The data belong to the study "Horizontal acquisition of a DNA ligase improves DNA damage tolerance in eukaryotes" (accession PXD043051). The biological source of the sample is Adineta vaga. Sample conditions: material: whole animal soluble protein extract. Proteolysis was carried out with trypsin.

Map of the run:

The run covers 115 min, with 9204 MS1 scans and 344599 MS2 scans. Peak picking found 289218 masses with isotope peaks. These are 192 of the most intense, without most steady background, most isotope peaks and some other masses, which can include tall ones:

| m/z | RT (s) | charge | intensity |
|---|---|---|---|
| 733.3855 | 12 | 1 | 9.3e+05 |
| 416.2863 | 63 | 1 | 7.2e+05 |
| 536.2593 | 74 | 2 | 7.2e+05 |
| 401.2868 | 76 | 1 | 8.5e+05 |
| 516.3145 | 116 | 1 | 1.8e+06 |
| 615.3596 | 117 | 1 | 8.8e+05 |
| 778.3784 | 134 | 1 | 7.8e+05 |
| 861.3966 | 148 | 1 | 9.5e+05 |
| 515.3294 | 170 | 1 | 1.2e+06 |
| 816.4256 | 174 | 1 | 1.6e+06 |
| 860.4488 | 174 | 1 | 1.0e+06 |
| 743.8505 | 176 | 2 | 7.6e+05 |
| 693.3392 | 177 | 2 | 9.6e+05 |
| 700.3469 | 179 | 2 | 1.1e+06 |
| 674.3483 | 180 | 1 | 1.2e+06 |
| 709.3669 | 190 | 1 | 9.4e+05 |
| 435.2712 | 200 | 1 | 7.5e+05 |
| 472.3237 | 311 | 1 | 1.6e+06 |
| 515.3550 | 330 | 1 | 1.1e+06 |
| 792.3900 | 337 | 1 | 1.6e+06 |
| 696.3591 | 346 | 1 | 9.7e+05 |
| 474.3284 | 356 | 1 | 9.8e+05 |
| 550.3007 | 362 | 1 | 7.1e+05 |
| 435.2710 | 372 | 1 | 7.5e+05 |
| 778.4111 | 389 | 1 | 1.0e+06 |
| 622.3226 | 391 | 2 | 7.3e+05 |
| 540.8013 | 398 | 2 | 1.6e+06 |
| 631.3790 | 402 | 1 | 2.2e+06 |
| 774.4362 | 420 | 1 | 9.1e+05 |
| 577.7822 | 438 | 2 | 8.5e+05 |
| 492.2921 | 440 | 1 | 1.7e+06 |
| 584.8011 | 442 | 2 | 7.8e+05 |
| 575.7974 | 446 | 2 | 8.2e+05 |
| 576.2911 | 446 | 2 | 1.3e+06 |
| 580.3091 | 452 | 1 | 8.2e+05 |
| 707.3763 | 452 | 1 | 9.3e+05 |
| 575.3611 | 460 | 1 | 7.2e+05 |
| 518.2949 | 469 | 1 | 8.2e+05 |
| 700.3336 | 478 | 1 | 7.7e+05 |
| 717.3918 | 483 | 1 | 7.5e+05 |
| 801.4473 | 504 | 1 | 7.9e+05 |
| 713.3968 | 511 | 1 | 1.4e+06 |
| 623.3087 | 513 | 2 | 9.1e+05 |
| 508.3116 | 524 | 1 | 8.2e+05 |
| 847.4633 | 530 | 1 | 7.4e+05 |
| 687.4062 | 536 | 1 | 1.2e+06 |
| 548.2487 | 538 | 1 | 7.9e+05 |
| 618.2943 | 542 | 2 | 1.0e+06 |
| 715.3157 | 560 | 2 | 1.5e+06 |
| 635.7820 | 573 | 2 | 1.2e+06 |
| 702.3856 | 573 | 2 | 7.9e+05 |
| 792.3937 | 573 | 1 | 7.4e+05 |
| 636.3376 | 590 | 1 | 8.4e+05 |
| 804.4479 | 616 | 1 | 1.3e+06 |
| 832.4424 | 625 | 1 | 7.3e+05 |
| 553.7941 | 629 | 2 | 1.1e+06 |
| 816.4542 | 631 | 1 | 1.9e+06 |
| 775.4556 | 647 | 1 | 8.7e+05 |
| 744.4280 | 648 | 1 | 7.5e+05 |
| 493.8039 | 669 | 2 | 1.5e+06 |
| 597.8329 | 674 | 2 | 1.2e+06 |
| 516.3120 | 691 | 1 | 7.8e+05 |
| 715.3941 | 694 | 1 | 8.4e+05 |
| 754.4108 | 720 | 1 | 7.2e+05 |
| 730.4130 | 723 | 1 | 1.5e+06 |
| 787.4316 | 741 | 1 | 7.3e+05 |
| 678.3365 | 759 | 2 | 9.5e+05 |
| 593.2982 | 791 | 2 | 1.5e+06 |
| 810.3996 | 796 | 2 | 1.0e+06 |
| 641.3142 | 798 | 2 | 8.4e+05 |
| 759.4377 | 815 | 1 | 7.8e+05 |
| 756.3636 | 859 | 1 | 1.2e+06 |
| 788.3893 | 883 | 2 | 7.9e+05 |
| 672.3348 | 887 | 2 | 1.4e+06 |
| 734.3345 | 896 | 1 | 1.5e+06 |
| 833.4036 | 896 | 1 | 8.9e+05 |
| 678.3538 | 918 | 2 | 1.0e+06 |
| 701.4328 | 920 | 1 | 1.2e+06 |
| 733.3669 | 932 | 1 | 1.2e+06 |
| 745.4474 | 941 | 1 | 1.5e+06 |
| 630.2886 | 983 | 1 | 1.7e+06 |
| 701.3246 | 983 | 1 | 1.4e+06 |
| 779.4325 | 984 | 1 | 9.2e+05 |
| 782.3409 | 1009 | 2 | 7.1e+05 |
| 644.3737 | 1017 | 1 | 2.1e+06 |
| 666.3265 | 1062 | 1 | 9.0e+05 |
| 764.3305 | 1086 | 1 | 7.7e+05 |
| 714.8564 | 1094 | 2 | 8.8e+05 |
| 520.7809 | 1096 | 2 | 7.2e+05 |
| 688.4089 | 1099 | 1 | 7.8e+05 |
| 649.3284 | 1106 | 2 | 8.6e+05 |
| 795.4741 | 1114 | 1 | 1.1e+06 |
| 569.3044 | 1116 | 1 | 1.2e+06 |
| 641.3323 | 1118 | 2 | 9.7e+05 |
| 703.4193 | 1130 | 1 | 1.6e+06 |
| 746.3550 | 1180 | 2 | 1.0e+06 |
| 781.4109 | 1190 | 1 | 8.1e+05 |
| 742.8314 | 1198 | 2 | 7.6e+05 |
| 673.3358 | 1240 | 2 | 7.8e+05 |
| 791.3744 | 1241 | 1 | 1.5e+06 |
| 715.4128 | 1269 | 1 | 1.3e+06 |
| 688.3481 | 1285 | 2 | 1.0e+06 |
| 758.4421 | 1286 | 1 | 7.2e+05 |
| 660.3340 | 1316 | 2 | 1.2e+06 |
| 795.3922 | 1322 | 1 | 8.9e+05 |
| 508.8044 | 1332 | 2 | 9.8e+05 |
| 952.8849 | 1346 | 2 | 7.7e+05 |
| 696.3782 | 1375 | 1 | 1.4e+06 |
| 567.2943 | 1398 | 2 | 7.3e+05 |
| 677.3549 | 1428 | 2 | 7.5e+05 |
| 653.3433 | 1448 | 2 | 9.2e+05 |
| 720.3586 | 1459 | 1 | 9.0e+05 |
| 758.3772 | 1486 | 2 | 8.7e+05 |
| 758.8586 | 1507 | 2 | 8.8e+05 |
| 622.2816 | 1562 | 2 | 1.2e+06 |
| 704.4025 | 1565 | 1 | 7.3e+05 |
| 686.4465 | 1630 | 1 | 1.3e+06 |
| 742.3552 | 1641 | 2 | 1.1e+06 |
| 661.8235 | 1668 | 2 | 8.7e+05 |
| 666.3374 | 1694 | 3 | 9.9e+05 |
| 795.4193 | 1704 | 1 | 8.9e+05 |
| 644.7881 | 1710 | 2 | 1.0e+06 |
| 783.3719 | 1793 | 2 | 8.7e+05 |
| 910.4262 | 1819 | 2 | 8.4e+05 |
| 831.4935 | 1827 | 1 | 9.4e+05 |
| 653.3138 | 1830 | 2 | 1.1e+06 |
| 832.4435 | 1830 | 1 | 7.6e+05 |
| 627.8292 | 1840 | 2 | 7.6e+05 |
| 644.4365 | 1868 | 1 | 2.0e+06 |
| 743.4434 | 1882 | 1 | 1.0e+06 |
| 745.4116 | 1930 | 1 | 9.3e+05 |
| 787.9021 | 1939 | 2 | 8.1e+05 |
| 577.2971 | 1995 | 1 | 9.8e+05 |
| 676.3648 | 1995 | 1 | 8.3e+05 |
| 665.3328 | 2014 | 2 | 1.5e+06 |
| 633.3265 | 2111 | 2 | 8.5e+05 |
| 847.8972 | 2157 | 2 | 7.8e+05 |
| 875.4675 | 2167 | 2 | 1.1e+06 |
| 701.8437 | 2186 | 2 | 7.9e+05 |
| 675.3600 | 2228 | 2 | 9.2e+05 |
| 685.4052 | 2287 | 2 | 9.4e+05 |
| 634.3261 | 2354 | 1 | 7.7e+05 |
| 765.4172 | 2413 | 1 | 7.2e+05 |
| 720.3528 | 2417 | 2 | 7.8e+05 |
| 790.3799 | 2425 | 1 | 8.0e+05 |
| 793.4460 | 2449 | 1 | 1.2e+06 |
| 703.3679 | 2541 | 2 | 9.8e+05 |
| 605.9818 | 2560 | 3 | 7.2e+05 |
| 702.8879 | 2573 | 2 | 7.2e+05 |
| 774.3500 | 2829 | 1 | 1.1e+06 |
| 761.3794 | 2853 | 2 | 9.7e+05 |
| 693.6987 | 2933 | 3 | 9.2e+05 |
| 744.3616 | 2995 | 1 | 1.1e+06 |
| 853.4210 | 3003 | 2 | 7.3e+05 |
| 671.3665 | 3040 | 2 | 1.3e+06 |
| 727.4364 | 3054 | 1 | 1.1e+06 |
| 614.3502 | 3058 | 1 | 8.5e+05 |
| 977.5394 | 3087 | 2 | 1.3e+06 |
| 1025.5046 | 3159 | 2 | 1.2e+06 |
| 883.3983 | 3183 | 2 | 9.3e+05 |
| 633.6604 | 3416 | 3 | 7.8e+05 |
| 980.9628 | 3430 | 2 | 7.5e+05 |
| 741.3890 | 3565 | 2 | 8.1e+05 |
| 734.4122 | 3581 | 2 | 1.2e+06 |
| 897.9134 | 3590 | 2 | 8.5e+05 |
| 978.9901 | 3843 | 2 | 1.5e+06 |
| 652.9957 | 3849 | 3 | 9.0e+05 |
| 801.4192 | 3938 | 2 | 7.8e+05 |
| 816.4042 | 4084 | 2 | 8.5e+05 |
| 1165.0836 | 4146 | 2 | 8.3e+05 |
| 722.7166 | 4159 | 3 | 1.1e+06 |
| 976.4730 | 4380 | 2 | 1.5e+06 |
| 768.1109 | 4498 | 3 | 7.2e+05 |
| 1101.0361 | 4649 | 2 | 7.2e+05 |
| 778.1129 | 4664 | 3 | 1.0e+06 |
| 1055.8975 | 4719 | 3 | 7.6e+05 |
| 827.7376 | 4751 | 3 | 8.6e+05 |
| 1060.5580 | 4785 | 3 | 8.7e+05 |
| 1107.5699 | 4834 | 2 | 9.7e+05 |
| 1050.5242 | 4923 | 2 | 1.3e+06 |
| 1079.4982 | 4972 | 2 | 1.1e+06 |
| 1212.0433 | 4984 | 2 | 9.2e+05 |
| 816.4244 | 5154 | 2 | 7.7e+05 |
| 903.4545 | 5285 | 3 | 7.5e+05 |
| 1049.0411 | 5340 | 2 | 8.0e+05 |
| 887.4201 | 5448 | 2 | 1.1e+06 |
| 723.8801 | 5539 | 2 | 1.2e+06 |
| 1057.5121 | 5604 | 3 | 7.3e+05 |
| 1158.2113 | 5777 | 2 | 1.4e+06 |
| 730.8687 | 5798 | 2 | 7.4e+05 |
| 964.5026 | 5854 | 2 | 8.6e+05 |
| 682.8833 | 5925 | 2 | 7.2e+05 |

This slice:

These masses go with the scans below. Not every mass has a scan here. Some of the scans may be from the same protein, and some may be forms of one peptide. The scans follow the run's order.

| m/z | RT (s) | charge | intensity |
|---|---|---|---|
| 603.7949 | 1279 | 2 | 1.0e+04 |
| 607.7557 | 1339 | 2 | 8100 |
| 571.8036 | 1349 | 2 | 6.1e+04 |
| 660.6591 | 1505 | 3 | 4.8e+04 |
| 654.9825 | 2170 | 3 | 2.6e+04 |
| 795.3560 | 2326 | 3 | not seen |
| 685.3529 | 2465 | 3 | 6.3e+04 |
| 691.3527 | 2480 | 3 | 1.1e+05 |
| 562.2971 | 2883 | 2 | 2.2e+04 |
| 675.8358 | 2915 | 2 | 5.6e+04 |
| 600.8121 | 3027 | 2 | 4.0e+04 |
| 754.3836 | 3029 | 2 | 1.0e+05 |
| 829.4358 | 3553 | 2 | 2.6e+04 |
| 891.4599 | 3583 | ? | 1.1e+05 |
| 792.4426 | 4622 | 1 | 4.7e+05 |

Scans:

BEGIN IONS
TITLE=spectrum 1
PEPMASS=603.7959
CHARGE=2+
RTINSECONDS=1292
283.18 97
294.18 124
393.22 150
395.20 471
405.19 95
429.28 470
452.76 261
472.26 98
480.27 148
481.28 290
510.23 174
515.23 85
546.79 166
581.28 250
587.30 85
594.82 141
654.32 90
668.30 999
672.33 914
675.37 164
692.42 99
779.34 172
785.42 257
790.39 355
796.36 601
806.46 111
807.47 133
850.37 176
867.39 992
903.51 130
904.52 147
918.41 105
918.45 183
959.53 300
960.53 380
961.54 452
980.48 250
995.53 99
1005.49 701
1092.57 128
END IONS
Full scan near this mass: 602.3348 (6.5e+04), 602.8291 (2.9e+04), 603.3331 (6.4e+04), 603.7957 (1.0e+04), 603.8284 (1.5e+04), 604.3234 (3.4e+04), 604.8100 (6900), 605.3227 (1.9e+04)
Peptide call: EPIAQSADYGR
Probability correct: 0.99
Alternatives: none in contention
Ion assignments:
ion	m/z
b4-H2O	393.22
y3	395.20
y4	510.23
y5	581.28
y6	668.30
y7-NH3	779.34
y7	796.36
y8-NH3	850.37
y8	867.39
y9	980.48

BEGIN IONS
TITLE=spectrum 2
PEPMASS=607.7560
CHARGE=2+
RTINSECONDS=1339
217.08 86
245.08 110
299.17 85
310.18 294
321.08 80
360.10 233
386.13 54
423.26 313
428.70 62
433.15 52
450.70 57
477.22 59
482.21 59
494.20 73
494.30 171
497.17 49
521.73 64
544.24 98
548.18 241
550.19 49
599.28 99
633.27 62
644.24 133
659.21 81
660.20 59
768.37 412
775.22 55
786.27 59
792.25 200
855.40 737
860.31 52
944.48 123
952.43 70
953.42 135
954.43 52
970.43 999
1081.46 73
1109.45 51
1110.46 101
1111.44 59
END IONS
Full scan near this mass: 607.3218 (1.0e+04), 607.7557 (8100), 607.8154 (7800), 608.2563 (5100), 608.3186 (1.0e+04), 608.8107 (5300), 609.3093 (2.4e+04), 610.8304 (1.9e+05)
Peptide call: DEDSC(+57.02)NALYK
Probability correct: 0.99
Alternatives: none in contention
Ion assignments:
ion	m/z
a2	217.08
b2	245.08
int(NAL)	299.17
y2	310.18
b3	360.10
y3	423.26
int(SC(+57.02)NA)	433.15
y4	494.30
y6	768.37
b7-NH3	775.22
b7	792.25
y7	855.40
y8-H2O	952.43
y8-NH3	953.42
y8	970.43
y9-H2O	1081.46

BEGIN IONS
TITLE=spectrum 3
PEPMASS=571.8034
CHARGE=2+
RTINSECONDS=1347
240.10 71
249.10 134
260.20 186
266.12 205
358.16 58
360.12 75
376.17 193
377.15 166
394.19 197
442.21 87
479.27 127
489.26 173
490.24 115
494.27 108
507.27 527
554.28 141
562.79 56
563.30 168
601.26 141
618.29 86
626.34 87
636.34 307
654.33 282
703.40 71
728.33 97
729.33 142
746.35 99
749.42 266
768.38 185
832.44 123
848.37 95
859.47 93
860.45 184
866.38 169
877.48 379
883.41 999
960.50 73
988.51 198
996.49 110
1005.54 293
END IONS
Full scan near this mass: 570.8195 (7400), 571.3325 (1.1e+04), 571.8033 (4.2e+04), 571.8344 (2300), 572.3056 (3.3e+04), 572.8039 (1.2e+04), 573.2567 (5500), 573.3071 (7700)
Peptide call: HQQLFNDIK
Probability correct: 0.99
Alternatives: none in contention
Ion assignments:
ion	m/z
b2-NH3	249.10
y2	260.20
b2	266.12
b3-H2O	376.17
int(FND)	377.15
b3	394.19
b7²⁺	442.21
a4	479.27
y4	489.26
b4-NH3	490.24
y8-H2O²⁺	494.27
b4	507.27
parent-H2O²⁺	562.79
a5	626.34
y5	636.34
b5	654.33
y6	749.42
b6	768.38
y7-H2O	859.47
y7-NH3	860.45
b7-NH3	866.38
y7	877.48
b7	883.41
y8-NH3	988.51
b8	996.49
y8	1005.54

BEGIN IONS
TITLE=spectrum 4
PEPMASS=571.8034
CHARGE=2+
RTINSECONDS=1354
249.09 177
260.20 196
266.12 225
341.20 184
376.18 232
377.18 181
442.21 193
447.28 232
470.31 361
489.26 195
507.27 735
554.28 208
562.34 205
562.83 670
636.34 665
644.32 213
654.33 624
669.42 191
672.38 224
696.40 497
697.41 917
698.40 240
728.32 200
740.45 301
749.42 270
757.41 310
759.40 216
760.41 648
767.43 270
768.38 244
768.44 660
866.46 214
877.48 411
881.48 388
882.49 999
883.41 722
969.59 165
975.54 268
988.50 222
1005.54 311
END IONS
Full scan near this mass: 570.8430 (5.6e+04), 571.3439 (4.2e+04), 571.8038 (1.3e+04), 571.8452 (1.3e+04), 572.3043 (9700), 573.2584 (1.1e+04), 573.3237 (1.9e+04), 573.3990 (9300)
Same precursor as scan 3 and at about the same time. Shared peaks include that scan's b7, b7²⁺, y2, y4, y5, y6, y7 and y8.
Peptide call: HQQLFNDIK
Probability correct: 0.99
Alternatives: none in contention
Ion assignments:
ion	m/z
y2	260.20
b2	266.12
b3-H2O	376.18
b7²⁺	442.21
y4	489.26
b4	507.27
y5	636.34
b5	654.33
y6	749.42
b6	768.38
y7	877.48
b7	883.41
y8-NH3	988.50
y8	1005.54

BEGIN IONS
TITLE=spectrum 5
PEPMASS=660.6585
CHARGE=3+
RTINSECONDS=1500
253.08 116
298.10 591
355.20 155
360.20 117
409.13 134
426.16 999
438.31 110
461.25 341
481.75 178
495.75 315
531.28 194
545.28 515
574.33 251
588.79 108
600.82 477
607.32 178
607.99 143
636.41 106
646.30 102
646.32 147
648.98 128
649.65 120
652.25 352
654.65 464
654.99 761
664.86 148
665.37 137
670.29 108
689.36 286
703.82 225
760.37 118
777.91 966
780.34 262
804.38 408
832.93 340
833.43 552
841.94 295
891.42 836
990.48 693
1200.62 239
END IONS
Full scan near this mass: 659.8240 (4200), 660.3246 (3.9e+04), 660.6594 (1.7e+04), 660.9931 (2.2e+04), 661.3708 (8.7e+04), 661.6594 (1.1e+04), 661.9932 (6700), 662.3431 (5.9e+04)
Peptide call: C(+57.02)HQPEKPLVSDDLTGQR
Probability correct: 0.99
Alternatives: none in contention
Ion assignments:
ion	m/z
b2	298.10
int(PEK)	355.20
y3	360.20
b3-NH3	409.13
b3	426.16
int(KPLV)	438.31
y4	461.25
b8²⁺	495.75
b9²⁺	545.28
y5	574.33
b10²⁺	588.79
y11²⁺	600.82
y16³⁺	607.32
b11²⁺	646.30
b5	652.25
parent-H2O³⁺	654.65
parent-NH3³⁺	654.99
y12²⁺	664.86
y6	689.36
b12²⁺	703.82
b13²⁺	760.37
y14²⁺	777.91
b6	780.34
y7	804.38
y15-H2O²⁺	832.93
y15-NH3²⁺	833.43
y15²⁺	841.94
y8	891.42
b8	990.48
y11	1200.62

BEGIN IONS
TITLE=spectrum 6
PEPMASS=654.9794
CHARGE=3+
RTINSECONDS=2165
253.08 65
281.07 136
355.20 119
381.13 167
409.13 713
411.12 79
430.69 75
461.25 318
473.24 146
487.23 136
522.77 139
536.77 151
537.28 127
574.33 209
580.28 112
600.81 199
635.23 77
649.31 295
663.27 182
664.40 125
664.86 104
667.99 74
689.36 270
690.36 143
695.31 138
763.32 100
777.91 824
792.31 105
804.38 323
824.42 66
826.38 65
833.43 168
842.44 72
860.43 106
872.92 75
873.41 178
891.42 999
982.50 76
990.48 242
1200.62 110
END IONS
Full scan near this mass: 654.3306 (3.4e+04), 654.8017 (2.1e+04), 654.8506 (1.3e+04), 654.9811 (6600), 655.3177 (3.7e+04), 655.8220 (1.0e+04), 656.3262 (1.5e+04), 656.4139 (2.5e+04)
Compared with scan 5, the neutral mass is about 17.04 Da lighter. Shared peaks include that scan's y5, y6, y7, y8, y11, y11²⁺, y12²⁺ and y14²⁺. Shifted by that mass, divided by the ion's charge: scan 5's b3 to 409.13, b5 to 635.23, b6 to 763.32, b8²⁺ to 487.23, b9²⁺ to 536.77.
Peptide call: C(+39.99)HQPEKPLVSDDLTGQR
Probability correct: 0.75
Alternatives: none in contention
Ion assignments:
ion	m/z
a2	253.08
b2	281.07
int(PEK)	355.20
a3	381.13
b3	409.13
b7²⁺	430.69
y4	461.25
b8²⁺	487.23
b9²⁺	536.77
y5	574.33
b10²⁺	580.28
y11²⁺	600.81
b5	635.23
parent-NH3³⁺	649.31
int(PEKPLV)	664.40
y12²⁺	664.86
y6	689.36
b12²⁺	695.31
b6	763.32
y14²⁺	777.91
y7	804.38
y15-NH3²⁺	833.43
y8-H2O	873.41
y8	891.42
y9	990.48
y11	1200.62

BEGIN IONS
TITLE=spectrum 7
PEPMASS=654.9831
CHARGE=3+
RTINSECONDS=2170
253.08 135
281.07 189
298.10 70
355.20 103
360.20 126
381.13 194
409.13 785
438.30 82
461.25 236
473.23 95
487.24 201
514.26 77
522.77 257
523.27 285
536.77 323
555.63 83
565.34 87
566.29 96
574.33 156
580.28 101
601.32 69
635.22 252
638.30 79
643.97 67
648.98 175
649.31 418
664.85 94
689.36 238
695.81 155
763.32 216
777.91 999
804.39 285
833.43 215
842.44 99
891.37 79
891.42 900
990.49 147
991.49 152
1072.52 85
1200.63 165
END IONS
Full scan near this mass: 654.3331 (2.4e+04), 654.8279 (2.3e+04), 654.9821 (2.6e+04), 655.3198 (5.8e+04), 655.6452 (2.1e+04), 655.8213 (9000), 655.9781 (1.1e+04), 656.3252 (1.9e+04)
Against scan 5, this peptide measures about 17.03 Da lighter. Shared peaks include scan 5's y4, y5, y6, y7, y8, y11, y12²⁺ and y14²⁺. Moved by the same mass, divided by the ion's charge: that scan's b2 to 281.07, b3 to 409.13, b5 to 635.22, b6 to 763.32, b8²⁺ to 487.24.
Peptide call: C(+39.99)HQPEKPLVSDDLTGQR
Probability correct: 0.75
Alternatives: none in contention
Ion assignments:
ion	m/z
a2	253.08
b2	281.07
int(PEK)	355.20
y3	360.20
a3	381.13
b3	409.13
int(KPLV)	438.30
y4	461.25
b8²⁺	487.24
b9²⁺	536.77
int(PEKPL)	565.34
y5	574.33
b10²⁺	580.28
b5	635.22
parent-H2O³⁺	648.98
parent-NH3³⁺	649.31
y12²⁺	664.85
y6	689.36
b6	763.32
y14²⁺	777.91
y7	804.39
y15-NH3²⁺	833.43
y8	891.42
y9	990.49
y9 M+1	991.49
b9	1072.52
y11	1200.63

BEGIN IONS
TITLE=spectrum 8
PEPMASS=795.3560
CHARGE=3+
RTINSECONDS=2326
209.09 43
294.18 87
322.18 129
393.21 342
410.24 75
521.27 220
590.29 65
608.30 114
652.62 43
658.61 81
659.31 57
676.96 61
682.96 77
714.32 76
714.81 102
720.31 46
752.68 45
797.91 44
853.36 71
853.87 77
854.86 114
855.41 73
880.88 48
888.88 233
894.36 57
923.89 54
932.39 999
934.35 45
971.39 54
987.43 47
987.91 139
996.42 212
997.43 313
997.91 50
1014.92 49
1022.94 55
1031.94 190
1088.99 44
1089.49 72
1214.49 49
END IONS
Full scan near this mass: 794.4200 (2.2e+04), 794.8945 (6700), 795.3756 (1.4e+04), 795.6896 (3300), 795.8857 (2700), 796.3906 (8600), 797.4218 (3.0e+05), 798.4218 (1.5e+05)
Peptide call: (-18.01)-EPIAQSADYGRDEDSC(+57.02)NALYK
Probability correct: 0.75
Alternatives: none in contention
Ion assignments:
ion	m/z
b2	209.09
a3	294.18
b3	322.18
b4	393.21
int(PIAQ)	410.24
b5	521.27
b6-H2O	590.29
b6	608.30
y12²⁺	714.32
y12²⁺ M+1	714.81
y14²⁺	853.36
y7	855.41
b16²⁺	888.88
y16-NH3²⁺	923.89
y16²⁺	932.39
y17-H2O²⁺	987.43
y17-NH3²⁺	987.91
y17²⁺	996.42
b10-NH3	997.43
y18-H2O²⁺	1022.94
y18²⁺	1031.94
y10	1214.49

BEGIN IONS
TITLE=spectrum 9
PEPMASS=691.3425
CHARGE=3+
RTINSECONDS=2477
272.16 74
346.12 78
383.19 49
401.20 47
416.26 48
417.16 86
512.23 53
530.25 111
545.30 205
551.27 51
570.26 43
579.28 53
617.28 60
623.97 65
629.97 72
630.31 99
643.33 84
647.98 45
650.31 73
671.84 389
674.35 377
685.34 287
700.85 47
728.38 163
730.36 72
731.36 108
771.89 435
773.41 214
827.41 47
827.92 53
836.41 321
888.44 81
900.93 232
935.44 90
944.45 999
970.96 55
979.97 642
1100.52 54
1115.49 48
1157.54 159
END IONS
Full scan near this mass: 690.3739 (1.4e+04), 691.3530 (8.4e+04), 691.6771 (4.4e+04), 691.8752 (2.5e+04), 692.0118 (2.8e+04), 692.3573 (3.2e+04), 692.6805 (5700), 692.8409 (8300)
Peptide call: IASEESLGKGPDDVEELQR
Probability correct: 0.99
Alternatives: none in contention
Ion assignments:
ion	m/z
b3	272.16
int(SEE)	346.12
b4-H2O	383.19
b4	401.20
y3	416.26
int(ASEE)	417.16
b5-H2O	512.23
b5	530.25
y4	545.30
y10²⁺	579.28
b6	617.28
y17³⁺	629.97
y17³⁺ M+1	630.31
y11²⁺	643.33
b13²⁺	650.31
y12²⁺	671.84
y5	674.35
parent-H2O³⁺	685.34
y13²⁺	728.38
b7	730.36
y14²⁺	771.89
y6	773.41
y15-H2O²⁺	827.41
y15²⁺	836.41
y7	888.44
y16²⁺	900.93
y17-H2O²⁺	935.44
y17²⁺	944.45
y18-H2O²⁺	970.96
y18²⁺	979.97
y9	1100.52
y10	1157.54

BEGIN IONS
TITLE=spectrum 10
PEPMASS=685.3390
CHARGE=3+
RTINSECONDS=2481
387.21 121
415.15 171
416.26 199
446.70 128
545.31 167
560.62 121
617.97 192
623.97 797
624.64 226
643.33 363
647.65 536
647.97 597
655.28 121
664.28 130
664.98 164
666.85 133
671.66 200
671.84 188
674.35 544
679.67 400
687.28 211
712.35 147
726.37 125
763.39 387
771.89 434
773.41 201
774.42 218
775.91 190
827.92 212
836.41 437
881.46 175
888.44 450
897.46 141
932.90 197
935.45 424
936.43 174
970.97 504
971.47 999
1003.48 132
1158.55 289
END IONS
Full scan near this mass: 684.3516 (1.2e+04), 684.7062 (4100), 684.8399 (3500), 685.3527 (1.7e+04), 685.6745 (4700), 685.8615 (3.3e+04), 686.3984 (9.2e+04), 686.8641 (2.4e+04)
Relative to scan 9, this peptide measures about 18.01 Da lighter. The peaks in common include that scan's y4, y5, y6, y7, y11²⁺, y12²⁺, y14²⁺ and y15²⁺. Moved by the same mass, divided by the ion's charge: that scan's b7 to 712.35, y17²⁺ to 935.45, y17³⁺ to 623.97, y18²⁺ to 970.97.
Peptide call: IAS(-18.01)EESLGKGPDDVEELQR
Probability correct: 0.55
Alternatives: IASE(-18.01)ESLGKGPDDVEELQR - 0.35
Localization is not certain.
Ion assignments under the best match:
ion	m/z
y6²⁺	387.21
y3	416.26
y4	545.31
y17³⁺	623.97
y11²⁺	643.33
y18³⁺	647.65
y12²⁺	671.84
y5	674.35
parent-NH3³⁺	679.67
b7	712.35
y14-NH3²⁺	763.39
y14²⁺	771.89
y6	773.41
y15²⁺	836.41
y7	888.44
b9	897.46
y17²⁺	935.45
y18²⁺	970.97
y18²⁺ M+1	971.47
y8	1003.48

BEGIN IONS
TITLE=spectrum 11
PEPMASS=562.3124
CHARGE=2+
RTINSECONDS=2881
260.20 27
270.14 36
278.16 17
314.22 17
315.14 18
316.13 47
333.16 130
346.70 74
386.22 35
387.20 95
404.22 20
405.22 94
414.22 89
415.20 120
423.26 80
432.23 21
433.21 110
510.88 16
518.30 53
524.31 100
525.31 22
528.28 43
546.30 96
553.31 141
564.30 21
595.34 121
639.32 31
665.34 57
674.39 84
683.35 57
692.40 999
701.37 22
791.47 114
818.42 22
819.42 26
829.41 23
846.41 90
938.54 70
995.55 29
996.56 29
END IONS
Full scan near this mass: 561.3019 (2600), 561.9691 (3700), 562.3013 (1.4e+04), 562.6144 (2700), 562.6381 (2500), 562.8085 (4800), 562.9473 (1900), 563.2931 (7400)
Peptide call: QGFVPATYLK
Probability correct: 0.99
Alternatives: none in contention
Ion assignments:
ion	m/z
y2	260.20
int(PAT)	270.14
b3-H2O	315.14
b3-NH3	316.13
b3	333.16
y6²⁺	346.70
b4-H2O	414.22
b4-NH3	415.20
y3	423.26
b4	432.23
int(PATY)	433.21
y4	524.31
int(PATYL)	546.30
parent-H2O²⁺	553.31
y5	595.34
y6-H2O	674.39
b7-H2O	683.35
y6	692.40
b7	701.37
y7	791.47
b8-H2O	846.41
y8	938.54
y9	995.55
y9 M+1	996.56

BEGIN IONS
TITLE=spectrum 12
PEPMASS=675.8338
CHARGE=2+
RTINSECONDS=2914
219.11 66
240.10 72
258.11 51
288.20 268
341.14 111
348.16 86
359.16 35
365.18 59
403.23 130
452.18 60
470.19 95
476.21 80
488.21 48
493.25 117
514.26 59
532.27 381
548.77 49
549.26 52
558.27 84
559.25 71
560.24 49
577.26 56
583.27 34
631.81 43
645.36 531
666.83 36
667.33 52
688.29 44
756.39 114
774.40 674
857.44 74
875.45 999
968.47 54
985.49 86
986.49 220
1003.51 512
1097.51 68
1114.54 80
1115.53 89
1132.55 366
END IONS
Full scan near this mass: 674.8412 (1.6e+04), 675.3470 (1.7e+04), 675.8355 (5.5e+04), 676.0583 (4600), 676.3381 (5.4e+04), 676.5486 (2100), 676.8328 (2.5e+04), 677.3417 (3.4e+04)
Peptide call: AFEQTELEDLR
Probability correct: 0.99
Alternatives: none in contention
Ion assignments:
ion	m/z
b2	219.11
int(EQ-H2O)	240.10
int(EQ)	258.11
y2	288.20
int(EQT-H2O)	341.14
b3	348.16
int(EQT)	359.16
y3	403.23
b4	476.21
y8-H2O²⁺	493.25
y4-H2O	514.26
y4	532.27
y9-NH3²⁺	558.27
b5-H2O	559.25
b5-NH3	560.24
b5	577.26
y5	645.36
parent-H2O²⁺	666.83
parent-H2O²⁺ M+1	667.33
b6-H2O	688.29
y6-H2O	756.39
y6	774.40
y7-H2O	857.44
y7	875.45
y8-H2O	985.49
y8-NH3	986.49
y8	1003.51
y9-H2O	1114.54
y9-H2O M+1	1115.53
y9	1132.55

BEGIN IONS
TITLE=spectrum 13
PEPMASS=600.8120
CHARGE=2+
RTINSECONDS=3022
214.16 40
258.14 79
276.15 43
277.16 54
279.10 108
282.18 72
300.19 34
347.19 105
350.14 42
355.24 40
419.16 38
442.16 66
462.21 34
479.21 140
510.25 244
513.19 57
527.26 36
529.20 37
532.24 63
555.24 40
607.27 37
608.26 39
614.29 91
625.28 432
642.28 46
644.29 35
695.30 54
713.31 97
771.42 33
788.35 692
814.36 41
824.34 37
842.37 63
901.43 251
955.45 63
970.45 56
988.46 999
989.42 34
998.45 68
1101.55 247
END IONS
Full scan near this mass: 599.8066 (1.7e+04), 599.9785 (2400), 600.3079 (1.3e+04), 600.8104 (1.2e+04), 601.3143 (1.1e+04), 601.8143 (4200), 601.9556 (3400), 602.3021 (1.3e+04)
Peptide call: VLSLYDYAEK
Probability correct: 0.99
Alternatives: none in contention
Ion assignments:
ion	m/z
y2-H2O	258.14
y2	276.15
int(LY)	277.16
int(YD)	279.10
b3-H2O	282.18
b3	300.19
y3	347.19
int(DYA)	350.14
int(YDY)	442.16
int(SLYD)	479.21
y4	510.25
int(YDYA)	513.19
int(LYDY)	555.24
y5-H2O	607.27
y5-NH3	608.26
y5	625.28
y6	788.35
y7	901.43
y8-H2O	970.45
y8	988.46
y9	1101.55

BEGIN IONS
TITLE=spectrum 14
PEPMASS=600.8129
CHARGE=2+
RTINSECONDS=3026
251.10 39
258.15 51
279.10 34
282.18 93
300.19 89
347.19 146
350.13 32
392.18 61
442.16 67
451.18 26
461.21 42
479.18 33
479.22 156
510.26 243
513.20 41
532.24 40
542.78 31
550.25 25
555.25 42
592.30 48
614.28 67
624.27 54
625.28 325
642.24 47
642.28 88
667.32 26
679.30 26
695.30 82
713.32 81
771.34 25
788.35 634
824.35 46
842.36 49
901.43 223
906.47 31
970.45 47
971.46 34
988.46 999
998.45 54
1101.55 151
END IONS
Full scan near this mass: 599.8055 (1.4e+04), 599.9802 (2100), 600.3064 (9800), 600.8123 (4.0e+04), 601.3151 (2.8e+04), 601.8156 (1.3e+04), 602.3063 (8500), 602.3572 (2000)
The same precursor as scan 13 and at about the same time. The peaks in common include that scan's b3, y3, y4, y5, y6, y7, y8 and y9.
Peptide call: VLSLYDYAEK
Probability correct: 0.99
Alternatives: none in contention
Ion assignments:
ion	m/z
y2-H2O	258.15
int(YD)	279.10
b3-H2O	282.18
b3	300.19
y3	347.19
int(DYA)	350.13
int(LYD)	392.18
int(YDY)	442.16
int(DYAE)	479.18
int(SLYD)	479.22
y4	510.26
int(YDYA)	513.20
int(LYDY)	555.25
parent-NH3²⁺	592.30
y5	625.28
y6	788.35
y7	901.43
y8-H2O	970.45
y8	988.46
y9	1101.55

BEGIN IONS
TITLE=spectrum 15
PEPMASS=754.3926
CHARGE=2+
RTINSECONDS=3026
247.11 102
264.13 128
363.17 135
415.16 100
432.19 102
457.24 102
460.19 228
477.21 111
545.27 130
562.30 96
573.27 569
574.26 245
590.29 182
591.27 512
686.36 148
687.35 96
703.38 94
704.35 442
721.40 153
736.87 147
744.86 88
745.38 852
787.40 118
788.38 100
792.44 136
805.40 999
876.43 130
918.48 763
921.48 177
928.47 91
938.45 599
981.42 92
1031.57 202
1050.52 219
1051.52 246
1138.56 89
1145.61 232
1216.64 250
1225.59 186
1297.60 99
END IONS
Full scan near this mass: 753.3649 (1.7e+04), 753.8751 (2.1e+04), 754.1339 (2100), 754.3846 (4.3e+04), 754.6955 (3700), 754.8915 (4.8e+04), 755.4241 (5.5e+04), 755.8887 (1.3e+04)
Peptide call: QYANLLTIC(+57.02)QQR
Probability correct: 0.99
Alternatives: none in contention
Ion assignments:
ion	m/z
a2	264.13
b3	363.17
b4-NH3	460.19
b4	477.21
a5	562.30
b5-NH3	573.27
b5	590.29
y4	591.27
b6-NH3	686.36
b6	703.38
y5	704.35
parent-H2O²⁺	745.38
b7-NH3	787.40
y6	805.40
y7	918.48
y8	1031.57
y9	1145.61
y10	1216.64
Probably co-isolated: TAANVEEAFINTAR [z=2] - b5 457.24, y6 721.40, y7 792.44, y8 921.48, y9 1050.52

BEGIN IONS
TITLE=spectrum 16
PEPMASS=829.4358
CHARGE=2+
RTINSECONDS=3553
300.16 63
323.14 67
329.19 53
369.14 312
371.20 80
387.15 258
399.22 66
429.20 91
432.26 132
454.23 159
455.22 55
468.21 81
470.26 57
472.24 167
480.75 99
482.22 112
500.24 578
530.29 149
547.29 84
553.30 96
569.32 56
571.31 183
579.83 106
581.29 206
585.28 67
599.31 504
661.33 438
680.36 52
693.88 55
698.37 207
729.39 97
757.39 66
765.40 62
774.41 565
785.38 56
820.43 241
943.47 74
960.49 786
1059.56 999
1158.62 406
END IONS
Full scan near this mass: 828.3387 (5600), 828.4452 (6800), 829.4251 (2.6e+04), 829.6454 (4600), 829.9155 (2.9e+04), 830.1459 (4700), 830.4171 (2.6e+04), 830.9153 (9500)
Peptide call: EAADLVVWINDKER
Probability correct: 0.99
Alternatives: none in contention
Ion assignments:
ion	m/z
int(ADL)	300.16
b4-H2O	369.14
b4	387.15
int(ADLV)	399.22
y3	432.26
y7-NH3²⁺	472.24
y7²⁺	480.75
b5-H2O	482.22
b5	500.24
y8²⁺	530.29
y4	547.29
y9-NH3²⁺	571.31
y9²⁺	579.83
b6-H2O	581.29
b6	599.31
y5	661.33
b7-H2O	680.36
y11²⁺	693.88
b7	698.37
y12²⁺	729.39
y6-NH3	757.39
y6	774.41
parent-H2O²⁺	820.43
y7-NH3	943.47
y7	960.49
y8	1059.56
y9	1158.62

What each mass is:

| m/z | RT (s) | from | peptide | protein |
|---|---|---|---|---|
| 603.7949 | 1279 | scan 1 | EPIAQSADYGR | Spectrin alpha chain (A0A813WB21) |
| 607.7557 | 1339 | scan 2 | DEDSC(+57.02)NALYK | Spectrin alpha chain (A0A813WB21) |
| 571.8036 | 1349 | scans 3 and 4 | HQQLFNDIK | Spectrin alpha chain (A0A813WB21) |
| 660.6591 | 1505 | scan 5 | C(+57.02)HQPEKPLVSDDLTGQR | Spectrin alpha chain (A0A813WB21) |
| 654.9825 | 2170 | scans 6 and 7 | C(+39.99)HQPEKPLVSDDLTGQR (uncertain) | Spectrin alpha chain (A0A813WB21), if the peptide is right |
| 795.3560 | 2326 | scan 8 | (-18.01)-EPIAQSADYGRDEDSC(+57.02)NALYK (uncertain) | Spectrin alpha chain (A0A813WB21), if the peptide is right |
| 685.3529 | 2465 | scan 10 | IAS(-18.01)EESLGKGPDDVEELQR (site uncertain) | Spectrin alpha chain (A0A813WB21) |
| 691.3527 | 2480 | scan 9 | IASEESLGKGPDDVEELQR | Spectrin alpha chain (A0A813WB21) |
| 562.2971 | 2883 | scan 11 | QGFVPATYLK | Spectrin alpha chain (A0A813WB21) |
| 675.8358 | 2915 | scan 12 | AFEQTELEDLR | Spectrin alpha chain (A0A813WB21) |
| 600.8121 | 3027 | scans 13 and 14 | VLSLYDYAEK | Spectrin alpha chain (A0A813WB21) |
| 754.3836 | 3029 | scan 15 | QYANLLTIC(+57.02)QQR | Spectrin alpha chain (A0A813WB21) |
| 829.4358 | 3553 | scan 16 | EAADLVVWINDKER | Spectrin alpha chain (A0A813WB21) |
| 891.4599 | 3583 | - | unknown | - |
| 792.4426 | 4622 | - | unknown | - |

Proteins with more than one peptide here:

- Scans 1, 2, 3, 4, 5, 9, 10, 11, 12, 13, 14, 15 and 16: 10 peptides of Spectrin alpha chain (EDS130_LOCUS7387, A0A813WB21, Adineta ricciae). These scans cover residues 816-836, 838-857, 863-879, 882-891, 923-932, 962-973 and 989-1021 of its 2350 residues. Scans 6, 7 and 8 may belong here too.